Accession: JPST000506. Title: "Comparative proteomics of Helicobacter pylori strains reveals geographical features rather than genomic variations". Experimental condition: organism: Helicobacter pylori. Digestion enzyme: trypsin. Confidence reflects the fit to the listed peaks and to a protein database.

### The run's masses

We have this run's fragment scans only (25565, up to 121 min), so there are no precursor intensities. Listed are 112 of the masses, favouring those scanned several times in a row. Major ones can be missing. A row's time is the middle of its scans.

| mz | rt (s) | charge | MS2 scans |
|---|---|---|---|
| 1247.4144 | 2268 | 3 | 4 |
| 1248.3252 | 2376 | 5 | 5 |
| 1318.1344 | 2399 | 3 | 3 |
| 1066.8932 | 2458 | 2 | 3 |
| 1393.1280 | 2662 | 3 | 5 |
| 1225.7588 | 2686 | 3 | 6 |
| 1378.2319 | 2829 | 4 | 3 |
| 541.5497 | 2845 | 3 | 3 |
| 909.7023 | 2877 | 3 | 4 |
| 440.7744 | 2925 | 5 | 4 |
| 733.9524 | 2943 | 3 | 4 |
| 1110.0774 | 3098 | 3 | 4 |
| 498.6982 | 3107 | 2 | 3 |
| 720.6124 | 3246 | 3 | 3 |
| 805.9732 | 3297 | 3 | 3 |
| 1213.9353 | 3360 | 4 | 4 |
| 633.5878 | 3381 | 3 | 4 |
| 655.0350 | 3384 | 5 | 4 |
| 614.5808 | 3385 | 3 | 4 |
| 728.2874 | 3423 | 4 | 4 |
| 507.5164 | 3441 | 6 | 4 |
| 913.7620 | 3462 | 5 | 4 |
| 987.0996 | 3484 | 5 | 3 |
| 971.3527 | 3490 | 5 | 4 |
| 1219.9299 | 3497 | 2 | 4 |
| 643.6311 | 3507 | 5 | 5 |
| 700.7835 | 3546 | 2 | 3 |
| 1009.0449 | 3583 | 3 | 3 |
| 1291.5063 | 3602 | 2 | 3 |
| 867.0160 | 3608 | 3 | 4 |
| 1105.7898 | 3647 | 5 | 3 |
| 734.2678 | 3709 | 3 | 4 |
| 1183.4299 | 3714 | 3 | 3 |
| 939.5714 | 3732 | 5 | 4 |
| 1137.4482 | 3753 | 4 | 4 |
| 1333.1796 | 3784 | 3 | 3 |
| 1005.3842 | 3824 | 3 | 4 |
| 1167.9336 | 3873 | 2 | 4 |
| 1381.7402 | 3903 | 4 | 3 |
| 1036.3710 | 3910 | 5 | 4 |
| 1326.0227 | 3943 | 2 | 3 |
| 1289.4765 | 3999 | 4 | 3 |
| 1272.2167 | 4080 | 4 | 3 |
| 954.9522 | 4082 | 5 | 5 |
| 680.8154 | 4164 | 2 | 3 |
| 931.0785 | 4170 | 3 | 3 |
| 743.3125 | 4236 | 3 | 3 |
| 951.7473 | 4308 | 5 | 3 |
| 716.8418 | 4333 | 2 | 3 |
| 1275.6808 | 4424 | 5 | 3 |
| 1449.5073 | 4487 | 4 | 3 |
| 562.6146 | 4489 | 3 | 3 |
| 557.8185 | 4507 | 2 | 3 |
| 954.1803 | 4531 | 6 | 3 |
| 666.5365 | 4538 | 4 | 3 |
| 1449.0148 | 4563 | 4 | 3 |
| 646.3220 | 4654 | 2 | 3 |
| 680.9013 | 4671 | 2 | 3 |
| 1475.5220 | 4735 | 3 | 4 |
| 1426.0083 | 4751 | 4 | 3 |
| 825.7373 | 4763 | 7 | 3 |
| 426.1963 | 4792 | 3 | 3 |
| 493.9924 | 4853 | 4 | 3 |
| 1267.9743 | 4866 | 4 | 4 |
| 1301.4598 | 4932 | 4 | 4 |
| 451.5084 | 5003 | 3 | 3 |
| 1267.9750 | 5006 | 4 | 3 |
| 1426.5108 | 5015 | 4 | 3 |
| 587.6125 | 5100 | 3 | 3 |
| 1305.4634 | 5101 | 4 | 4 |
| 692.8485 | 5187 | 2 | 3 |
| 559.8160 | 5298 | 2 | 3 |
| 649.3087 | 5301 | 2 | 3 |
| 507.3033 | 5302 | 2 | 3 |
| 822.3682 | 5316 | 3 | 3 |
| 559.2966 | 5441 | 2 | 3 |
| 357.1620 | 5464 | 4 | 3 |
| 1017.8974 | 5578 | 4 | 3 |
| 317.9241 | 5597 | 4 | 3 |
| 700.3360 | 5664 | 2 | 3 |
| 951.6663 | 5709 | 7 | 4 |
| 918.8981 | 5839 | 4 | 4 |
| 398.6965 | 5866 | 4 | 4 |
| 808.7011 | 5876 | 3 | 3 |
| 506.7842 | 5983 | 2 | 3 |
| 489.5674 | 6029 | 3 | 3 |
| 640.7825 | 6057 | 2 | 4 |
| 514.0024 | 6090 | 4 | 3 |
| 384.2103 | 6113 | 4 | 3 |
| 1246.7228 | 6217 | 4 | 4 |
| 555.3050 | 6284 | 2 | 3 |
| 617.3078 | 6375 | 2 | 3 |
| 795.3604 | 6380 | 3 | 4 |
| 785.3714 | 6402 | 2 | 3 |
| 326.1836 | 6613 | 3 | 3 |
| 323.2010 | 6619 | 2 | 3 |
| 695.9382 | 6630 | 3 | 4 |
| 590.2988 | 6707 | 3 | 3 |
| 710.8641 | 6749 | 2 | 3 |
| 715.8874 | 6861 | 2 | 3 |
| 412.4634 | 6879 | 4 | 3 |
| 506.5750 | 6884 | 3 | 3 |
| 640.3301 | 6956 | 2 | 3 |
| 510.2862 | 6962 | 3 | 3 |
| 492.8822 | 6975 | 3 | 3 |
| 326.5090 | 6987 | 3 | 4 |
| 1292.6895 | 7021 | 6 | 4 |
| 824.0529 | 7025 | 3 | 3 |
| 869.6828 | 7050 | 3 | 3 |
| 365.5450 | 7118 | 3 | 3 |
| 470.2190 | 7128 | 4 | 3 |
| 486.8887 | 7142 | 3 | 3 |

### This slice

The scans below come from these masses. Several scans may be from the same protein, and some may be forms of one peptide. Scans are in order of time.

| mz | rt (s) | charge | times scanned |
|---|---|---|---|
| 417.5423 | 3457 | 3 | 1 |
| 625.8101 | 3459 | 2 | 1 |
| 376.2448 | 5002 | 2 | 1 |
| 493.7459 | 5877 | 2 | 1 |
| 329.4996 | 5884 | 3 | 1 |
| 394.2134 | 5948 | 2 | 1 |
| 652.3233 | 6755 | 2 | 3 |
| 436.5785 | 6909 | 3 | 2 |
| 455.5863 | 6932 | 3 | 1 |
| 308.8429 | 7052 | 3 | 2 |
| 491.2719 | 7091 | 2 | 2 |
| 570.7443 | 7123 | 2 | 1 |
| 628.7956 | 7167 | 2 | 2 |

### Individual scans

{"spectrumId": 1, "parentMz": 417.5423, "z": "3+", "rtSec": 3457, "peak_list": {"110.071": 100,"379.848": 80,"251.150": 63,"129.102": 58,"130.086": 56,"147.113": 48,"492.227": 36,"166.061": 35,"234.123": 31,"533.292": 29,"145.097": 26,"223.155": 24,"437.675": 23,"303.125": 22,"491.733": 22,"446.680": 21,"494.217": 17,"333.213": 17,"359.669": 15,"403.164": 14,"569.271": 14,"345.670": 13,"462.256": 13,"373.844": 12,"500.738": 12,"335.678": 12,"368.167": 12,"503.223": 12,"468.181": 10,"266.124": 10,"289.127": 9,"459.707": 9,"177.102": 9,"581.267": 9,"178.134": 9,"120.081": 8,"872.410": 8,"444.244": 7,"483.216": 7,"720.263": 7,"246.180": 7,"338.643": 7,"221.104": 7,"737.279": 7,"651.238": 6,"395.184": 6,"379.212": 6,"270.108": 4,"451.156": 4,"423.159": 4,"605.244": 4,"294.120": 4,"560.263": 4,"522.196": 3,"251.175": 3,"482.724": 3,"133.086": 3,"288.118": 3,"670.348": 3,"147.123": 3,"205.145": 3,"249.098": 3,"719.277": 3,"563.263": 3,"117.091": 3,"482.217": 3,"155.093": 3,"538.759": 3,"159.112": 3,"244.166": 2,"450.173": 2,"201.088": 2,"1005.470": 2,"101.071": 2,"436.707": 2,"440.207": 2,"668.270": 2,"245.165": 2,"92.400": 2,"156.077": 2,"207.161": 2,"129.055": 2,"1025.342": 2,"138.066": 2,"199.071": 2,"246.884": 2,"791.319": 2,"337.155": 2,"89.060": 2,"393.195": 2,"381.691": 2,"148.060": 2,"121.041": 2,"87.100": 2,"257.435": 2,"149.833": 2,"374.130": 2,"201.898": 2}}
Assigned peaks: 147.113 (y1 +K), 246.180 (y2 +V), 333.213 (y3 +S), 462.256 (y4 +E), 533.292 (y5 +A), 670.348 (y6 +H), 335.678 (y6^2), 393.195 (y7^2 +D), 872.410 (y8 +S), 436.707 (y8^2), 500.738 (y9^2 +Q), 569.271 (y10^2 +H), 379.848 (y10^3), 251.150 (b2 +LH), 379.212 (b3 +Q), 581.267 (b5 +SD), 359.669 (b6^2 +H), 395.184 (b7^2 +A), 459.707 (b8^2 +E), 503.223 (b9^2 +S), 129.102 (y1-H2O), 130.086 (y1-NH3), 444.244 (y4-H2O), 491.733 (y9-H2O^2), 492.227 (y9-NH3^2), 560.263 (y10-H2O^2), 563.263 (b5-H2O), 494.217 (b9-H2O^2), 223.155 (a2), 201.088 (int. AE), 266.124 (int. HQ), 270.108 (int. AES-H2O), 288.118 (int. AES), 468.181 (int. HQSD), 101.071 (Q immonium), 110.071 (H immonium)
Top candidate: LHQSDHAESVK
Confidence in the match: secure

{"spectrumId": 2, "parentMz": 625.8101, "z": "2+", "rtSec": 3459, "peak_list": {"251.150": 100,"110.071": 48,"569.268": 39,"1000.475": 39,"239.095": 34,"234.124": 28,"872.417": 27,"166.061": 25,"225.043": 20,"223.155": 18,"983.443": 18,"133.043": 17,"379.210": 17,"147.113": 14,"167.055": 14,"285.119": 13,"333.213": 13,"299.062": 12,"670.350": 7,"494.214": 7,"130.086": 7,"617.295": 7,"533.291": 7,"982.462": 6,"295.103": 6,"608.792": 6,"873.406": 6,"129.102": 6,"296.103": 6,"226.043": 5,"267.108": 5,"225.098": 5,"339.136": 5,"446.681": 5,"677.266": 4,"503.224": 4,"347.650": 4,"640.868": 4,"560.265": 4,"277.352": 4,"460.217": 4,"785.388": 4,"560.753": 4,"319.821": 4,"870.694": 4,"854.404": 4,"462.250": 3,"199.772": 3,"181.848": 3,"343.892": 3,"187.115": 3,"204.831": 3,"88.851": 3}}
The same neutral mass as scan 1, in a different charge state and at about the same time. Recurring here: scan 1's b9^2, y1, y3, y4, y5, y6, y8 and y10^2.
Assigned peaks: 147.113 (y1 +K), 333.213 (y3 +SV), 462.250 (y4 +E), 533.291 (y5 +A), 670.350 (y6 +H), 785.388 (y7 +D), 872.417 (y8 +S), 1000.475 (y9 +Q), 569.268 (y10^2 +H), 251.150 (b2 +LH), 379.210 (b3 +Q), 503.224 (b9^2), 129.102 (y1-H2O), 130.086 (y1-NH3), 854.404 (y8-H2O), 982.462 (y9-H2O), 983.443 (y9-NH3), 560.265 (y10-H2O^2), 560.753 (y10-NH3^2), 494.214 (b9-H2O^2), 223.155 (a2), 617.295 (precursor-NH3^2), 110.071 (H immonium)
Top candidate: LHQSDHAESVK
Confidence in the match: secure

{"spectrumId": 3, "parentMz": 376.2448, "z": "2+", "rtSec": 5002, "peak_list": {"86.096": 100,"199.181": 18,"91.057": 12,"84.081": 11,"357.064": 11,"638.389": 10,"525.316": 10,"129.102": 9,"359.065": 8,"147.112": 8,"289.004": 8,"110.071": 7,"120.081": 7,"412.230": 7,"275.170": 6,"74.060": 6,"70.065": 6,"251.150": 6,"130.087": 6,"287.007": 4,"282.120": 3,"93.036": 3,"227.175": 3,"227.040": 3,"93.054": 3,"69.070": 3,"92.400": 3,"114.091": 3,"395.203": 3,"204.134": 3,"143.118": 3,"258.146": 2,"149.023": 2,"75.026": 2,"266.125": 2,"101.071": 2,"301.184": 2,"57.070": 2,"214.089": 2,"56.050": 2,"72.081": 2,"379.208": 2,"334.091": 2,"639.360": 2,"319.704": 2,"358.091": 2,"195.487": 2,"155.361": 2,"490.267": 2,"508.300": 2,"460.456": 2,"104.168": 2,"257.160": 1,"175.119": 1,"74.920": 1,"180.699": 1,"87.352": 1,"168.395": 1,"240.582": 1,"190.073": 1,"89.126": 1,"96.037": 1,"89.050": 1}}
Assigned peaks: 147.112 (y1 +K), 204.134 (y2 +G), 275.170 (y3 +A), 319.704 (y6^2 +HIL), 251.150 (b2 +IH), 129.102 (y1-H2O), 130.087 (y1-NH3), 257.160 (y3-H2O), 258.146 (y3-NH3), 199.181 (int. IL-CO), 227.175 (int. IL), 84.081 (K-NH3 immonium), 86.096 (L/I immonium), 110.071 (H immonium)
Top candidate: IHILAGK
Confidence in the match: favoured

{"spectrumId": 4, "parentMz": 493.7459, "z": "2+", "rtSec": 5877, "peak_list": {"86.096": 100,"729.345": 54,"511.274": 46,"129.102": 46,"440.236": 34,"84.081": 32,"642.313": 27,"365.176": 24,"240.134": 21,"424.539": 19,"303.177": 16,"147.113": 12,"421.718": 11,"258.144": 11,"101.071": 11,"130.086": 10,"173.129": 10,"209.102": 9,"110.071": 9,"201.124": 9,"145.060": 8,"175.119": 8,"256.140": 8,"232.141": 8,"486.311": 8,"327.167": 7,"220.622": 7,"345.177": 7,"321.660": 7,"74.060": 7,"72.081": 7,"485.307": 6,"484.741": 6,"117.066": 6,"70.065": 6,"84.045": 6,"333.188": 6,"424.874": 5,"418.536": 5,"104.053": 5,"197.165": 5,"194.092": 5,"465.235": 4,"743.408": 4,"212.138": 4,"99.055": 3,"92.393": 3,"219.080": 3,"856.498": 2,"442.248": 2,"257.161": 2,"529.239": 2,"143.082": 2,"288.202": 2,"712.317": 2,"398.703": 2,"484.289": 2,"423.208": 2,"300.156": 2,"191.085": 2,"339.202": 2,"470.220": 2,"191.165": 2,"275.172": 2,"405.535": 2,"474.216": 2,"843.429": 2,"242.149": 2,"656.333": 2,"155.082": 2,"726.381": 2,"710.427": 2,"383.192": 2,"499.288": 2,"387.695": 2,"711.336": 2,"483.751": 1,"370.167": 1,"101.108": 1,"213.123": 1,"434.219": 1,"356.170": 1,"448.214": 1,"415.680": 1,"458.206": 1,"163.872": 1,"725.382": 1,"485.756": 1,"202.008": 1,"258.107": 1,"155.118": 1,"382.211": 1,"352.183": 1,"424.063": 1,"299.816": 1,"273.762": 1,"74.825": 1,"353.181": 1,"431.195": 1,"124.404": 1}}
Assigned peaks: 175.119 (y1 +R), 232.141 (y2 +G), 303.177 (y3 +A), 440.236 (y4 +H), 511.274 (y5 +A), 256.140 (y5^2), 642.313 (y6 +M), 321.660 (y6^2), 729.345 (y7 +S), 365.176 (y7^2), 421.718 (y8^2 +L), 465.235 (y9^2 +S), 145.060 (b2 +GS), 258.144 (b3 +L), 345.177 (b4 +S), 423.208 (y4-NH3), 711.336 (y7-H2O), 712.317 (y7-NH3), 356.170 (y7-H2O^2), 240.134 (b3-H2O), 327.167 (b4-H2O), 458.206 (b5-H2O), 529.239 (b6-H2O), 117.066 (a2), 484.741 (precursor-H2O^2), 173.129 (int. SL-CO), 191.085 (int. SM-CO), 201.124 (int. SL), 209.102 (int. AH), 219.080 (int. SM), 86.096 (L/I immonium), 104.053 (M immonium), 110.071 (H immonium)
Top candidate: GSLSMAHAGR
Confidence in the match: uncertain
Competing matches: GSISMAHAGR - uncertain
The sequence fits with Ile and with Leu.

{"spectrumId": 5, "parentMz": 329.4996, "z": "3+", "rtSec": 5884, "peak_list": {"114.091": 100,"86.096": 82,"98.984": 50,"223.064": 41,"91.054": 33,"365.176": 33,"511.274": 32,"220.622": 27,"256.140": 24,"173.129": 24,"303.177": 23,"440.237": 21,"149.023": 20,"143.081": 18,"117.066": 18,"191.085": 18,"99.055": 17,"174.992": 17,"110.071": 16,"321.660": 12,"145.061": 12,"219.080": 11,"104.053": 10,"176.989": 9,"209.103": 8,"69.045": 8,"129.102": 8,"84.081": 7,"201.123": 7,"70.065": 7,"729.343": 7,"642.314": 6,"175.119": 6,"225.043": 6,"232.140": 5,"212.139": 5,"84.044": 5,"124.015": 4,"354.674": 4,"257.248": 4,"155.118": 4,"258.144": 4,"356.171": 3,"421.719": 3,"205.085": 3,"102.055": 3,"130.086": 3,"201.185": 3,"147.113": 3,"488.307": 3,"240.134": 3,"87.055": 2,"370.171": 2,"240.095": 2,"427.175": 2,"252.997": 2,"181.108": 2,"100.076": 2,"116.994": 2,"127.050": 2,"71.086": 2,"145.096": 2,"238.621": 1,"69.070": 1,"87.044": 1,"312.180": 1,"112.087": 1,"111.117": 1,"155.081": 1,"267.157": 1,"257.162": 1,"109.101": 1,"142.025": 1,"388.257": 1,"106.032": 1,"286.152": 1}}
Assigned peaks: 175.119 (y1 +R), 232.140 (y2 +G), 303.177 (y3 +A), 440.237 (y4 +H), 220.622 (y4^2), 511.274 (y5 +A), 256.140 (y5^2), 642.314 (y6 +M), 321.660 (y6^2), 729.343 (y7 +S), 365.176 (y7^2), 421.719 (y8^2 +L), 145.061 (b2 +GS), 258.144 (b3 +L), 286.152 (y3-NH3), 356.171 (y7-H2O^2), 127.050 (b2-H2O), 240.134 (b3-H2O), 117.066 (a2), 173.129 (int. SL-CO), 181.108 (int. AH-CO), 191.085 (int. SM-CO), 201.123 (int. SL), 209.103 (int. AH), 219.080 (int. SM), 427.175 (int. SMAH), 86.096 (L/I immonium), 104.053 (M immonium), 110.071 (H immonium), 112.087 (R-NH3 immonium)
Top candidate: GSLSMAHAGR
Confidence in the match: uncertain
Competing matches: GSISMAHAGR - uncertain
The sequence fits with Ile and with Leu.

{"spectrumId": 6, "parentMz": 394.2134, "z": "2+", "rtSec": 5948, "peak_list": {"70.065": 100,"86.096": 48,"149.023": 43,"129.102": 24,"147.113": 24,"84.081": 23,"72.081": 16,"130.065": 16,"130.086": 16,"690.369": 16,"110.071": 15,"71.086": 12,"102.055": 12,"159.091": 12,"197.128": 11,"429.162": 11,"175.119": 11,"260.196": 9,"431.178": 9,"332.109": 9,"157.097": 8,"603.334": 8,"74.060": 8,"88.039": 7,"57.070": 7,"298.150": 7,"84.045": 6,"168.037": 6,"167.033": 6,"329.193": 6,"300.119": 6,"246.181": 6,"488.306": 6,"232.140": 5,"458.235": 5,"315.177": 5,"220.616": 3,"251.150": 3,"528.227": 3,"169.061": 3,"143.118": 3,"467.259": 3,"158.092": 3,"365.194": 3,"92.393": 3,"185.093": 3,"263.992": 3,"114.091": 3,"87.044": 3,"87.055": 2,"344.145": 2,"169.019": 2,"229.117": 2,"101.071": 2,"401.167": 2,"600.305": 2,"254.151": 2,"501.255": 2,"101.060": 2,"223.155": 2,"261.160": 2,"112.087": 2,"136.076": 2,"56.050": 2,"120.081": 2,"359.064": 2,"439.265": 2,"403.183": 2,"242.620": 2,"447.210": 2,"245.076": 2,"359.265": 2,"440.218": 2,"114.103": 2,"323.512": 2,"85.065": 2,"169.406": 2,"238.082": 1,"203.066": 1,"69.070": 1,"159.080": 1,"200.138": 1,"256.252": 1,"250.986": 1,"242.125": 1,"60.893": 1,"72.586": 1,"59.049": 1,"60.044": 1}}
Assigned peaks: 147.113 (y1 +K), 260.196 (y2 +L), 359.265 (y3 +V), 488.306 (y4 +E), 603.334 (y5 +D), 690.369 (y6 +S), 185.093 (b2 +PS), 300.119 (b3 +D), 429.162 (b4 +E), 528.227 (b5 +V), 129.102 (y1-H2O), 130.086 (y1-NH3), 157.097 (a2), 401.167 (a4), 203.066 (int. SD), 229.117 (int. EV), 245.076 (int. DE), 332.109 (int. SDE), 344.145 (int. DEV), 431.178 (int. SDEV), 60.044 (S immonium), 70.065 (P immonium), 72.081 (V immonium), 84.045 (E-H2O immonium), 84.081 (K-NH3 immonium), 86.096 (L/I immonium), 88.039 (D immonium), 102.055 (E immonium)
Top candidate: PSDEVLK
Confidence in the match: secure

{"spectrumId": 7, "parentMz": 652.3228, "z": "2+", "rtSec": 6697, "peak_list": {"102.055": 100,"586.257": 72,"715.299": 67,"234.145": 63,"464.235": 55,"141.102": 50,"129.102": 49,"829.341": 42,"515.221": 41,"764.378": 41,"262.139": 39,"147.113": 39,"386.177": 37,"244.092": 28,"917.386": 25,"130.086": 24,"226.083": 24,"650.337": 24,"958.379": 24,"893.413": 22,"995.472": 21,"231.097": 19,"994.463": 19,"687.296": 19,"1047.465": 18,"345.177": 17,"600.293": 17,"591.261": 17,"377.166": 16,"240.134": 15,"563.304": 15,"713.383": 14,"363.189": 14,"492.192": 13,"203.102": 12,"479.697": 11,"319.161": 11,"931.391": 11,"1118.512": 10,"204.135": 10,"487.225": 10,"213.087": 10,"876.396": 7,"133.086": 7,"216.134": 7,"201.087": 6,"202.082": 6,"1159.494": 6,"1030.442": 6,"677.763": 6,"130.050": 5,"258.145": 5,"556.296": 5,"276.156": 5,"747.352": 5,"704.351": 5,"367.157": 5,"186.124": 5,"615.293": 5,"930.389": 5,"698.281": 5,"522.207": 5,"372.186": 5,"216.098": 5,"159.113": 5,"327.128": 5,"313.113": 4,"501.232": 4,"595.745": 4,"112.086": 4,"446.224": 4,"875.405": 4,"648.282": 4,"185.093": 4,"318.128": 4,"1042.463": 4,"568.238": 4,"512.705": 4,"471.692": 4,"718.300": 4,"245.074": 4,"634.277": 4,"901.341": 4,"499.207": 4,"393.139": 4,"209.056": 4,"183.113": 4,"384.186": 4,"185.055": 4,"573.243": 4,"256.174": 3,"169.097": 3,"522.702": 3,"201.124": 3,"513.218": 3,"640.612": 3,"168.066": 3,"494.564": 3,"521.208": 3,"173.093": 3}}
Assigned peaks: 147.113 (y1 +K), 262.139 (y2 +D), 377.166 (y3 +D), 492.192 (y4 +D), 591.261 (y5 +V), 704.351 (y6 +I), 1047.465 (y9 +DEV), 1118.512 (y10 +A), 186.124 (b1 +[Carbamidomethyl]-K), 372.186 (b3 +AD), 501.232 (b4 +E), 600.293 (b5 +V), 713.383 (b6 +I), 464.235 (b8^2 +VD), 129.102 (y1-H2O), 130.086 (y1-NH3), 573.243 (y5-H2O), 1030.442 (y9-NH3), 240.134 (b2-NH3), 102.055 (E immonium)
Top candidate: [Carbamidomethyl]-KADEVIVDDDK
Confidence in the match: uncertain
Competing matches: K[Carbamidomethyl]ADEVIVDDDK - outside chance
The site of the modification is ambiguous.

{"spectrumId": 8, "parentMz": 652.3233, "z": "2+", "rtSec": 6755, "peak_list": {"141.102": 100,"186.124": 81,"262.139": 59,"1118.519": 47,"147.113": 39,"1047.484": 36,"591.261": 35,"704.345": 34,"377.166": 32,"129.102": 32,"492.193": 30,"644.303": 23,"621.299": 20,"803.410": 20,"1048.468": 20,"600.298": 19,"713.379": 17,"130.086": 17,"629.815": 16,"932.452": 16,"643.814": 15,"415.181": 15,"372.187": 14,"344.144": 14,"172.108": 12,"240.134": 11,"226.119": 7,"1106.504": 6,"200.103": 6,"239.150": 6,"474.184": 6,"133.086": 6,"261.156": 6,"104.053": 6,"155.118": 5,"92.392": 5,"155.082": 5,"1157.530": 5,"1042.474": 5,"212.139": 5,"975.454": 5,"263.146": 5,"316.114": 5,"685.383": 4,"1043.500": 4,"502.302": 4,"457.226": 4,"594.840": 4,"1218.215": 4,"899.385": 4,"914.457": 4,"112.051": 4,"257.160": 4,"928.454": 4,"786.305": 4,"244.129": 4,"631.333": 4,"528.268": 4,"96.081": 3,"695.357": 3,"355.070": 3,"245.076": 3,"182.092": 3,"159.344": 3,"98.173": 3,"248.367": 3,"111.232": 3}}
Assigned peaks: 147.113 (y1 +K), 262.139 (y2 +D), 377.166 (y3 +D), 492.193 (y4 +D), 591.261 (y5 +V), 704.345 (y6 +I), 803.410 (y7 +V), 932.452 (y8 +E), 1047.484 (y9 +D), 1118.519 (y10 +A), 186.124 (b1 +[Carbamidomethyl]-K), 257.160 (b2 +A), 372.187 (b3 +D), 600.298 (b5 +EV), 713.379 (b6 +I), 1157.530 (b10), 129.102 (y1-H2O), 130.086 (y1-NH3), 244.129 (y2-H2O), 474.184 (y4-H2O), 239.150 (b2-H2O), 240.134 (b2-NH3), 685.383 (a6), 643.814 (precursor-NH3^2), 245.076 (int. DE), 316.114 (int. ADE), 344.144 (int. DEV), 415.181 (int. ADEV), 457.226 (int. DEVI)
Top candidate: [Carbamidomethyl]-KADEVIVDDDK
Confidence in the match: favoured
Competing matches: K[Carbamidomethyl]ADEVIVDDDK - outside chance
The site of the modification is ambiguous.

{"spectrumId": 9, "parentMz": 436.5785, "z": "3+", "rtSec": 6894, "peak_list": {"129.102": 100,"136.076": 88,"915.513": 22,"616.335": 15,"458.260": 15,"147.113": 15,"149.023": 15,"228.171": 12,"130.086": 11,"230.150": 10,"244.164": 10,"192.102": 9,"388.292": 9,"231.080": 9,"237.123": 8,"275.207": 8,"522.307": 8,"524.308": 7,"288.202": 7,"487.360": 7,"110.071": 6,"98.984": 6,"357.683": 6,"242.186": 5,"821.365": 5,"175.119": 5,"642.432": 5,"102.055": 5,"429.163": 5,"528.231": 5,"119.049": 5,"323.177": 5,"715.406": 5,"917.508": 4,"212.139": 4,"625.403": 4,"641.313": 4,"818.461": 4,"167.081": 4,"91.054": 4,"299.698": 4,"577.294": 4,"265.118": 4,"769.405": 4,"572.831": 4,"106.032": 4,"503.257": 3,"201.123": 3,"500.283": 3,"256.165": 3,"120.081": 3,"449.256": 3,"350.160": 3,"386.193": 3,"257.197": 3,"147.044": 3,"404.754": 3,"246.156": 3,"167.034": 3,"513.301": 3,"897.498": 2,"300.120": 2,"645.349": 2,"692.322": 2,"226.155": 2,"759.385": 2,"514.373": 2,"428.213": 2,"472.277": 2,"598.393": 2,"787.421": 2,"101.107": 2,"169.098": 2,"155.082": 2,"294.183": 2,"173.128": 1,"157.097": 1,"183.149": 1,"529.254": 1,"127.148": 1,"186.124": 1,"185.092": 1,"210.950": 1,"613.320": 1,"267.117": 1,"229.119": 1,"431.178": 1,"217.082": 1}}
Assigned peaks: 147.113 (y1 +K), 275.207 (y2 +K), 388.292 (y3 +L), 487.360 (y4 +V), 818.461 (y7 +SDE), 915.513 (y8 +P), 458.260 (y8^2), 522.307 (y9^2 +K), 572.831 (y10^2 +T), 265.118 (b2 +YT), 577.294 (b5 +KPS), 692.322 (b6 +D), 821.365 (b7 +E), 129.102 (y1-H2O), 130.086 (y1-NH3), 257.197 (y2-H2O), 598.393 (y5-H2O), 299.698 (y5-H2O^2), 897.498 (y8-H2O), 449.256 (y8-H2O^2), 513.301 (y9-H2O^2), 237.123 (a2), 300.120 (int. PSD), 428.213 (int. KPSD), 429.163 (int. PSDE), 431.178 (int. SDEV), 528.231 (int. PSDEV), 641.313 (int. PSDEVL), 101.107 (K immonium), 102.055 (E immonium), 136.076 (Y immonium)
Top candidate: YTKPSDEVLKK
Confidence in the match: secure

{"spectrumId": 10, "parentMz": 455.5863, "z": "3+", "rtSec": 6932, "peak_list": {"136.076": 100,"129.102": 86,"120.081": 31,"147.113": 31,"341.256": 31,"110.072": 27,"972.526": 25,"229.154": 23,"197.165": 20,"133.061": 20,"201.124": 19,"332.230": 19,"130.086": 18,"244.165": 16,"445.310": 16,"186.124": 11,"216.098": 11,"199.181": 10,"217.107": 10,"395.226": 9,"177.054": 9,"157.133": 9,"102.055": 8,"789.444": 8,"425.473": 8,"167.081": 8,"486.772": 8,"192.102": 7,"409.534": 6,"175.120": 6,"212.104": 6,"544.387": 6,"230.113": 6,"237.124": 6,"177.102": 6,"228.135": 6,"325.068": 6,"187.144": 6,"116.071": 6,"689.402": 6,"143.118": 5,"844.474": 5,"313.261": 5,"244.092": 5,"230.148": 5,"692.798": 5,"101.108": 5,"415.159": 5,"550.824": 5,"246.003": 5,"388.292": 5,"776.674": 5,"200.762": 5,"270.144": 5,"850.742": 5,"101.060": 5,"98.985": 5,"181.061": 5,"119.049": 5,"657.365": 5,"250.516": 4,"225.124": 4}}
Relative to scan 9, the neutral mass is about 57.02 Da heavier. Recurring here: scan 9's y1. Moved by the same mass, divided by the ion's charge: scan 9's y2 to 332.230, y3 to 445.310, y4 to 544.387, y8 to 972.526, y8^2 to 486.772.
Assigned peaks: 147.113 (y1 +K), 332.230 (y2 +K[Carbamidomethyl]), 445.310 (y3 +L), 544.387 (y4 +V), 972.526 (y8), 486.772 (y8^2), 550.824 (y9^2 +K), 129.102 (y1-H2O), 130.086 (y1-NH3), 237.124 (a2), 101.108 (K immonium), 102.055 (E immonium), 136.076 (Y immonium)
Top candidate: YTKPSDEVLK[Carbamidomethyl]K
Confidence in the match: probable

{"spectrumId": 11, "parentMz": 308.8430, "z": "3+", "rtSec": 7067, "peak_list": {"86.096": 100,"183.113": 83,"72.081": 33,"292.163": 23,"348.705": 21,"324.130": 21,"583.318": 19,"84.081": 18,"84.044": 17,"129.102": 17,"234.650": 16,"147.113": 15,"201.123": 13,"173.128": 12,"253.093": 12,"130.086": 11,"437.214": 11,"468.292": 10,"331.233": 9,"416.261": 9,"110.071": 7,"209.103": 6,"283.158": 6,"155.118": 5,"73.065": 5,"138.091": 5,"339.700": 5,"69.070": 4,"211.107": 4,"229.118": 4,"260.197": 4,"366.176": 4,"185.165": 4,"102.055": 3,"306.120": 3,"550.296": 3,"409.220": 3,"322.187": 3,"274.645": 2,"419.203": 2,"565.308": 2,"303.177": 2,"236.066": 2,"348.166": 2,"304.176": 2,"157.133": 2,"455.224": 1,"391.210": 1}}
Assigned peaks: 147.113 (y1 +K), 260.197 (y2 +L), 331.233 (y3 +A), 468.292 (y4 +H), 234.650 (y4^2), 583.318 (y5 +D), 292.163 (y5^2), 348.705 (y6^2 +I), 229.118 (b2 +EV), 129.102 (y1-H2O), 130.086 (y1-NH3), 565.308 (y5-H2O), 283.158 (y5-H2O^2), 339.700 (y6-H2O^2), 211.107 (b2-H2O), 102.055 (a1), 201.123 (a2), 209.103 (int. HA), 253.093 (int. DH), 322.187 (int. HAL), 324.130 (int. DHA), 366.176 (int. IDH), 437.214 (int. IDHA), 72.081 (V immonium), 84.044 (E-H2O immonium), 84.081 (K-NH3 immonium), 86.096 (L/I immonium), 110.071 (H immonium)
Top candidate: EVIDHALK
Confidence in the match: secure

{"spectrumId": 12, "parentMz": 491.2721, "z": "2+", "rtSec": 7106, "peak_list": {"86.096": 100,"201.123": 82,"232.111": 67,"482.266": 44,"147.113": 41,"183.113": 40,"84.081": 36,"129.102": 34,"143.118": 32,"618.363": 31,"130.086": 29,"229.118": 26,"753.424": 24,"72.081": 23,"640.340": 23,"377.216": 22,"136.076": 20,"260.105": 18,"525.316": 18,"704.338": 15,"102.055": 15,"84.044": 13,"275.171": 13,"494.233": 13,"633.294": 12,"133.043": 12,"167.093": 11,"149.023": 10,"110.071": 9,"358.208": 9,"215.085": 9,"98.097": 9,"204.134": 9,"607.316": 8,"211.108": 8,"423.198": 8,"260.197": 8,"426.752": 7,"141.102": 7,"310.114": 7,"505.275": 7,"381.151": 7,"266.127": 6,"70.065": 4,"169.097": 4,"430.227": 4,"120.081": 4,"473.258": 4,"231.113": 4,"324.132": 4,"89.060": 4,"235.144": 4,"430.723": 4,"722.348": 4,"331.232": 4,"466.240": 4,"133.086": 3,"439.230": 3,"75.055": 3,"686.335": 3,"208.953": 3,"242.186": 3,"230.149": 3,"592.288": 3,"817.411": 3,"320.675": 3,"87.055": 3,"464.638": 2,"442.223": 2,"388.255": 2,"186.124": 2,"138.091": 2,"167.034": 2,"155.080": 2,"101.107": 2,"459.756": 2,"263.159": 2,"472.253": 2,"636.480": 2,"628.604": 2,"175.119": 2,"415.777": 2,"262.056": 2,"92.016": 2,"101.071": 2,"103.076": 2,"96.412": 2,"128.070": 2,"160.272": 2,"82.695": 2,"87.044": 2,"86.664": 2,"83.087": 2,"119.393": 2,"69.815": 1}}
Compared with scan 11, this peptide measures about 57.02 Da heavier. Shared peaks include scan 11's b2, y1, y2 and y3. Moved by the same mass, divided by the ion's charge: scan 11's y4 to 525.316, y4^2 to 263.159, y5 to 640.340, y5^2 to 320.675, y6^2 to 377.216.
Assigned peaks: 147.113 (y1 +K), 260.197 (y2 +L), 331.232 (y3 +A), 525.316 (y4 +H[Carbamidomethyl]), 263.159 (y4^2), 640.340 (y5 +D), 320.675 (y5^2), 753.424 (y6 +I), 377.216 (y6^2), 426.752 (y7^2 +V), 229.118 (b2 +EV), 722.348 (b6), 129.102 (y1-H2O), 130.086 (y1-NH3), 242.186 (y2-H2O), 211.108 (b2-H2O), 633.294 (b5-H2O), 704.338 (b6-H2O), 817.411 (b7-H2O), 102.055 (a1), 201.123 (a2), 482.266 (precursor-H2O^2), 266.127 (int. H[Carbamidomethyl]A), 310.114 (int. DH[Carbamidomethyl]), 381.151 (int. DH[Carbamidomethyl]A), 423.198 (int. IDH[Carbamidomethyl]), 494.233 (int. IDH[Carbamidomethyl]A), 72.081 (V immonium), 84.044 (E-H2O immonium), 84.081 (K-NH3 immonium), 86.096 (L/I immonium), 101.107 (K immonium), 110.071 (H immonium)
Top candidate: EVIDH[Carbamidomethyl]ALK
Confidence in the match: favoured

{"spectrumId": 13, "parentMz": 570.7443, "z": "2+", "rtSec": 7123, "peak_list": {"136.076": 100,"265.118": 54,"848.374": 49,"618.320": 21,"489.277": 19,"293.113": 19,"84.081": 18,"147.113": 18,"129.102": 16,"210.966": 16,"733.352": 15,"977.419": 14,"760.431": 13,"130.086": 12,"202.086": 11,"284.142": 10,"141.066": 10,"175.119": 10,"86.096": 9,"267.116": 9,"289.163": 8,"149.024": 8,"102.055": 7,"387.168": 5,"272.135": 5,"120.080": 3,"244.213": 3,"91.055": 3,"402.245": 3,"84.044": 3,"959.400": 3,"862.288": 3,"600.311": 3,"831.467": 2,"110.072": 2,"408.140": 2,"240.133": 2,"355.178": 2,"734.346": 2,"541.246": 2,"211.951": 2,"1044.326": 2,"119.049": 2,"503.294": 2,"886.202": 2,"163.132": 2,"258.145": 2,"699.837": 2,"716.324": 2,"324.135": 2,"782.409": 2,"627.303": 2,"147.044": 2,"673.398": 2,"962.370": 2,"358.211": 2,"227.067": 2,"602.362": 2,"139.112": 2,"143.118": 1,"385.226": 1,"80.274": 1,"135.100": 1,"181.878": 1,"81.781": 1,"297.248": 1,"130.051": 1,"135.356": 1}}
Assigned peaks: 175.119 (y1 +R), 289.163 (y2 +N), 402.245 (y3 +L), 489.277 (y4 +S), 618.320 (y5 +E), 733.352 (y6 +D), 848.374 (y7 +D), 977.419 (y8 +E), 293.113 (b2 +YE), 408.140 (b3 +D), 272.135 (y2-NH3), 600.311 (y5-H2O), 716.324 (y6-NH3), 959.400 (y8-H2O), 265.118 (a2), 84.044 (E-H2O immonium), 86.096 (L/I immonium), 102.055 (E immonium), 136.076 (Y immonium)
Top candidate: YEDDESLNR
Confidence in the match: secure

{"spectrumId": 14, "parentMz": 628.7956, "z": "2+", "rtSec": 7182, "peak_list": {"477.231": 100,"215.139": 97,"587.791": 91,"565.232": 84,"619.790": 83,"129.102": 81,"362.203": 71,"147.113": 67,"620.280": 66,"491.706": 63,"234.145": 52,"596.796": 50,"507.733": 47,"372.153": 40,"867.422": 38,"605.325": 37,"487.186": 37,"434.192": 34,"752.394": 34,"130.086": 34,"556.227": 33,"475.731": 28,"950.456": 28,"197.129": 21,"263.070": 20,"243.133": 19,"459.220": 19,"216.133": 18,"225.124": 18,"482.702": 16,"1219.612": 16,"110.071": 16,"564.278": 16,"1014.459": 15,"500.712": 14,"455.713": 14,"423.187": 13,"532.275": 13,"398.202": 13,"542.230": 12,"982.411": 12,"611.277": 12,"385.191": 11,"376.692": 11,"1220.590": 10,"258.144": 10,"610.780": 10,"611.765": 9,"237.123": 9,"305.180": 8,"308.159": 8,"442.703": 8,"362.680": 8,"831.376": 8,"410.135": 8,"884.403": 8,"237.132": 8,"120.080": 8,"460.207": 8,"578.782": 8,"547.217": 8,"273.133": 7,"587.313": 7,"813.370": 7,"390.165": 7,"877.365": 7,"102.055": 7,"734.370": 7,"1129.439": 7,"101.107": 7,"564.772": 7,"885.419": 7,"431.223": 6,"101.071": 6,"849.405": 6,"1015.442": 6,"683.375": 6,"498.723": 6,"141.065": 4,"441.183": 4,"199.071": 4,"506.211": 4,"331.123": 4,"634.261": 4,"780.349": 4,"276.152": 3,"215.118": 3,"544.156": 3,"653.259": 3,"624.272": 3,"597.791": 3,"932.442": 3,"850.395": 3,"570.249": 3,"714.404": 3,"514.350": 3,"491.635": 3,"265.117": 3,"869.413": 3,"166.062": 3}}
Assigned peaks: 147.113 (y1 +K), 234.145 (y2 +S), 305.180 (y3 +A), 477.231 (y4 +D[Carbamidomethyl]), 624.272 (y5 +M[Oxidation]), 780.349 (b7), 129.102 (y1-H2O), 130.086 (y1-NH3), 216.133 (y2-H2O), 459.220 (y4-H2O), 460.207 (y4-NH3), 199.071 (b2-H2O), 596.796 (precursor-CH4SO^2), 619.790 (precursor-H2O^2), 620.280 (precursor-NH3^2), 331.123 (int. D[Carbamidomethyl]AS), 101.107 (K immonium), 102.055 (E immonium), 120.080 (F immonium)
Top candidate: SEGIFVM[Oxidation]D[Carbamidomethyl]ASK
Confidence in the match: outside chance
Competing matches: [Carbamidomethyl]-SEGIFVM[Oxidation]DASK - outside chance
The site of the modification is ambiguous.

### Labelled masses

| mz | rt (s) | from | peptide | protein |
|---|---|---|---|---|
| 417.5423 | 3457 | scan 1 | LHQSDHAESVK | a variant or close relative of msrAB |
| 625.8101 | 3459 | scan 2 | LHQSDHAESVK | a variant or close relative of msrAB |
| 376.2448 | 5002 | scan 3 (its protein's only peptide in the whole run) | IHILAGK (uncertain) | a variant or close relative of rlmN, if the peptide is right (rests on one peptide) |
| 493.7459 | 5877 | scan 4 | GSLSMAHAGR (I or L uncertain) | ppiA |
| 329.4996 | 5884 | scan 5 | GSLSMAHAGR (I or L uncertain) | ppiA |
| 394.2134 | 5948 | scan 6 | PSDEVLK | msrAB |
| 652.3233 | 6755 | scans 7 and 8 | [Carbamidomethyl]-KADEVIVDDDK (site uncertain) | msrAB |
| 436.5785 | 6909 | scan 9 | YTKPSDEVLKK | msrAB |
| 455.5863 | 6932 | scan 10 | YTKPSDEVLK[Carbamidomethyl]K | msrAB |
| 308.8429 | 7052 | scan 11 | EVIDHALK | a variant or close relative of msrAB |
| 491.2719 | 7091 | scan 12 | EVIDH[Carbamidomethyl]ALK (uncertain) | a variant or close relative of msrAB, if the peptide is right |
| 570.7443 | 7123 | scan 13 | YEDDESLNR | msrAB |
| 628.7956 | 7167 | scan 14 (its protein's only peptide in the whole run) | SEGIFVM[Oxidation]D[Carbamidomethyl]ASK (only a guess) | M48 family peptidase (A0A438RYT1), if the peptide is right (rests on one peptide) |

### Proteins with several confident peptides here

- Scans 1, 2, 6, 7, 8, 9, 10, 11 and 13: 6 peptides of Peptide methionine sulfoxide reductase MsrA/MsrB (msrAB, Q9ZMK8) or of its close relatives. Scan 12 may belong here too.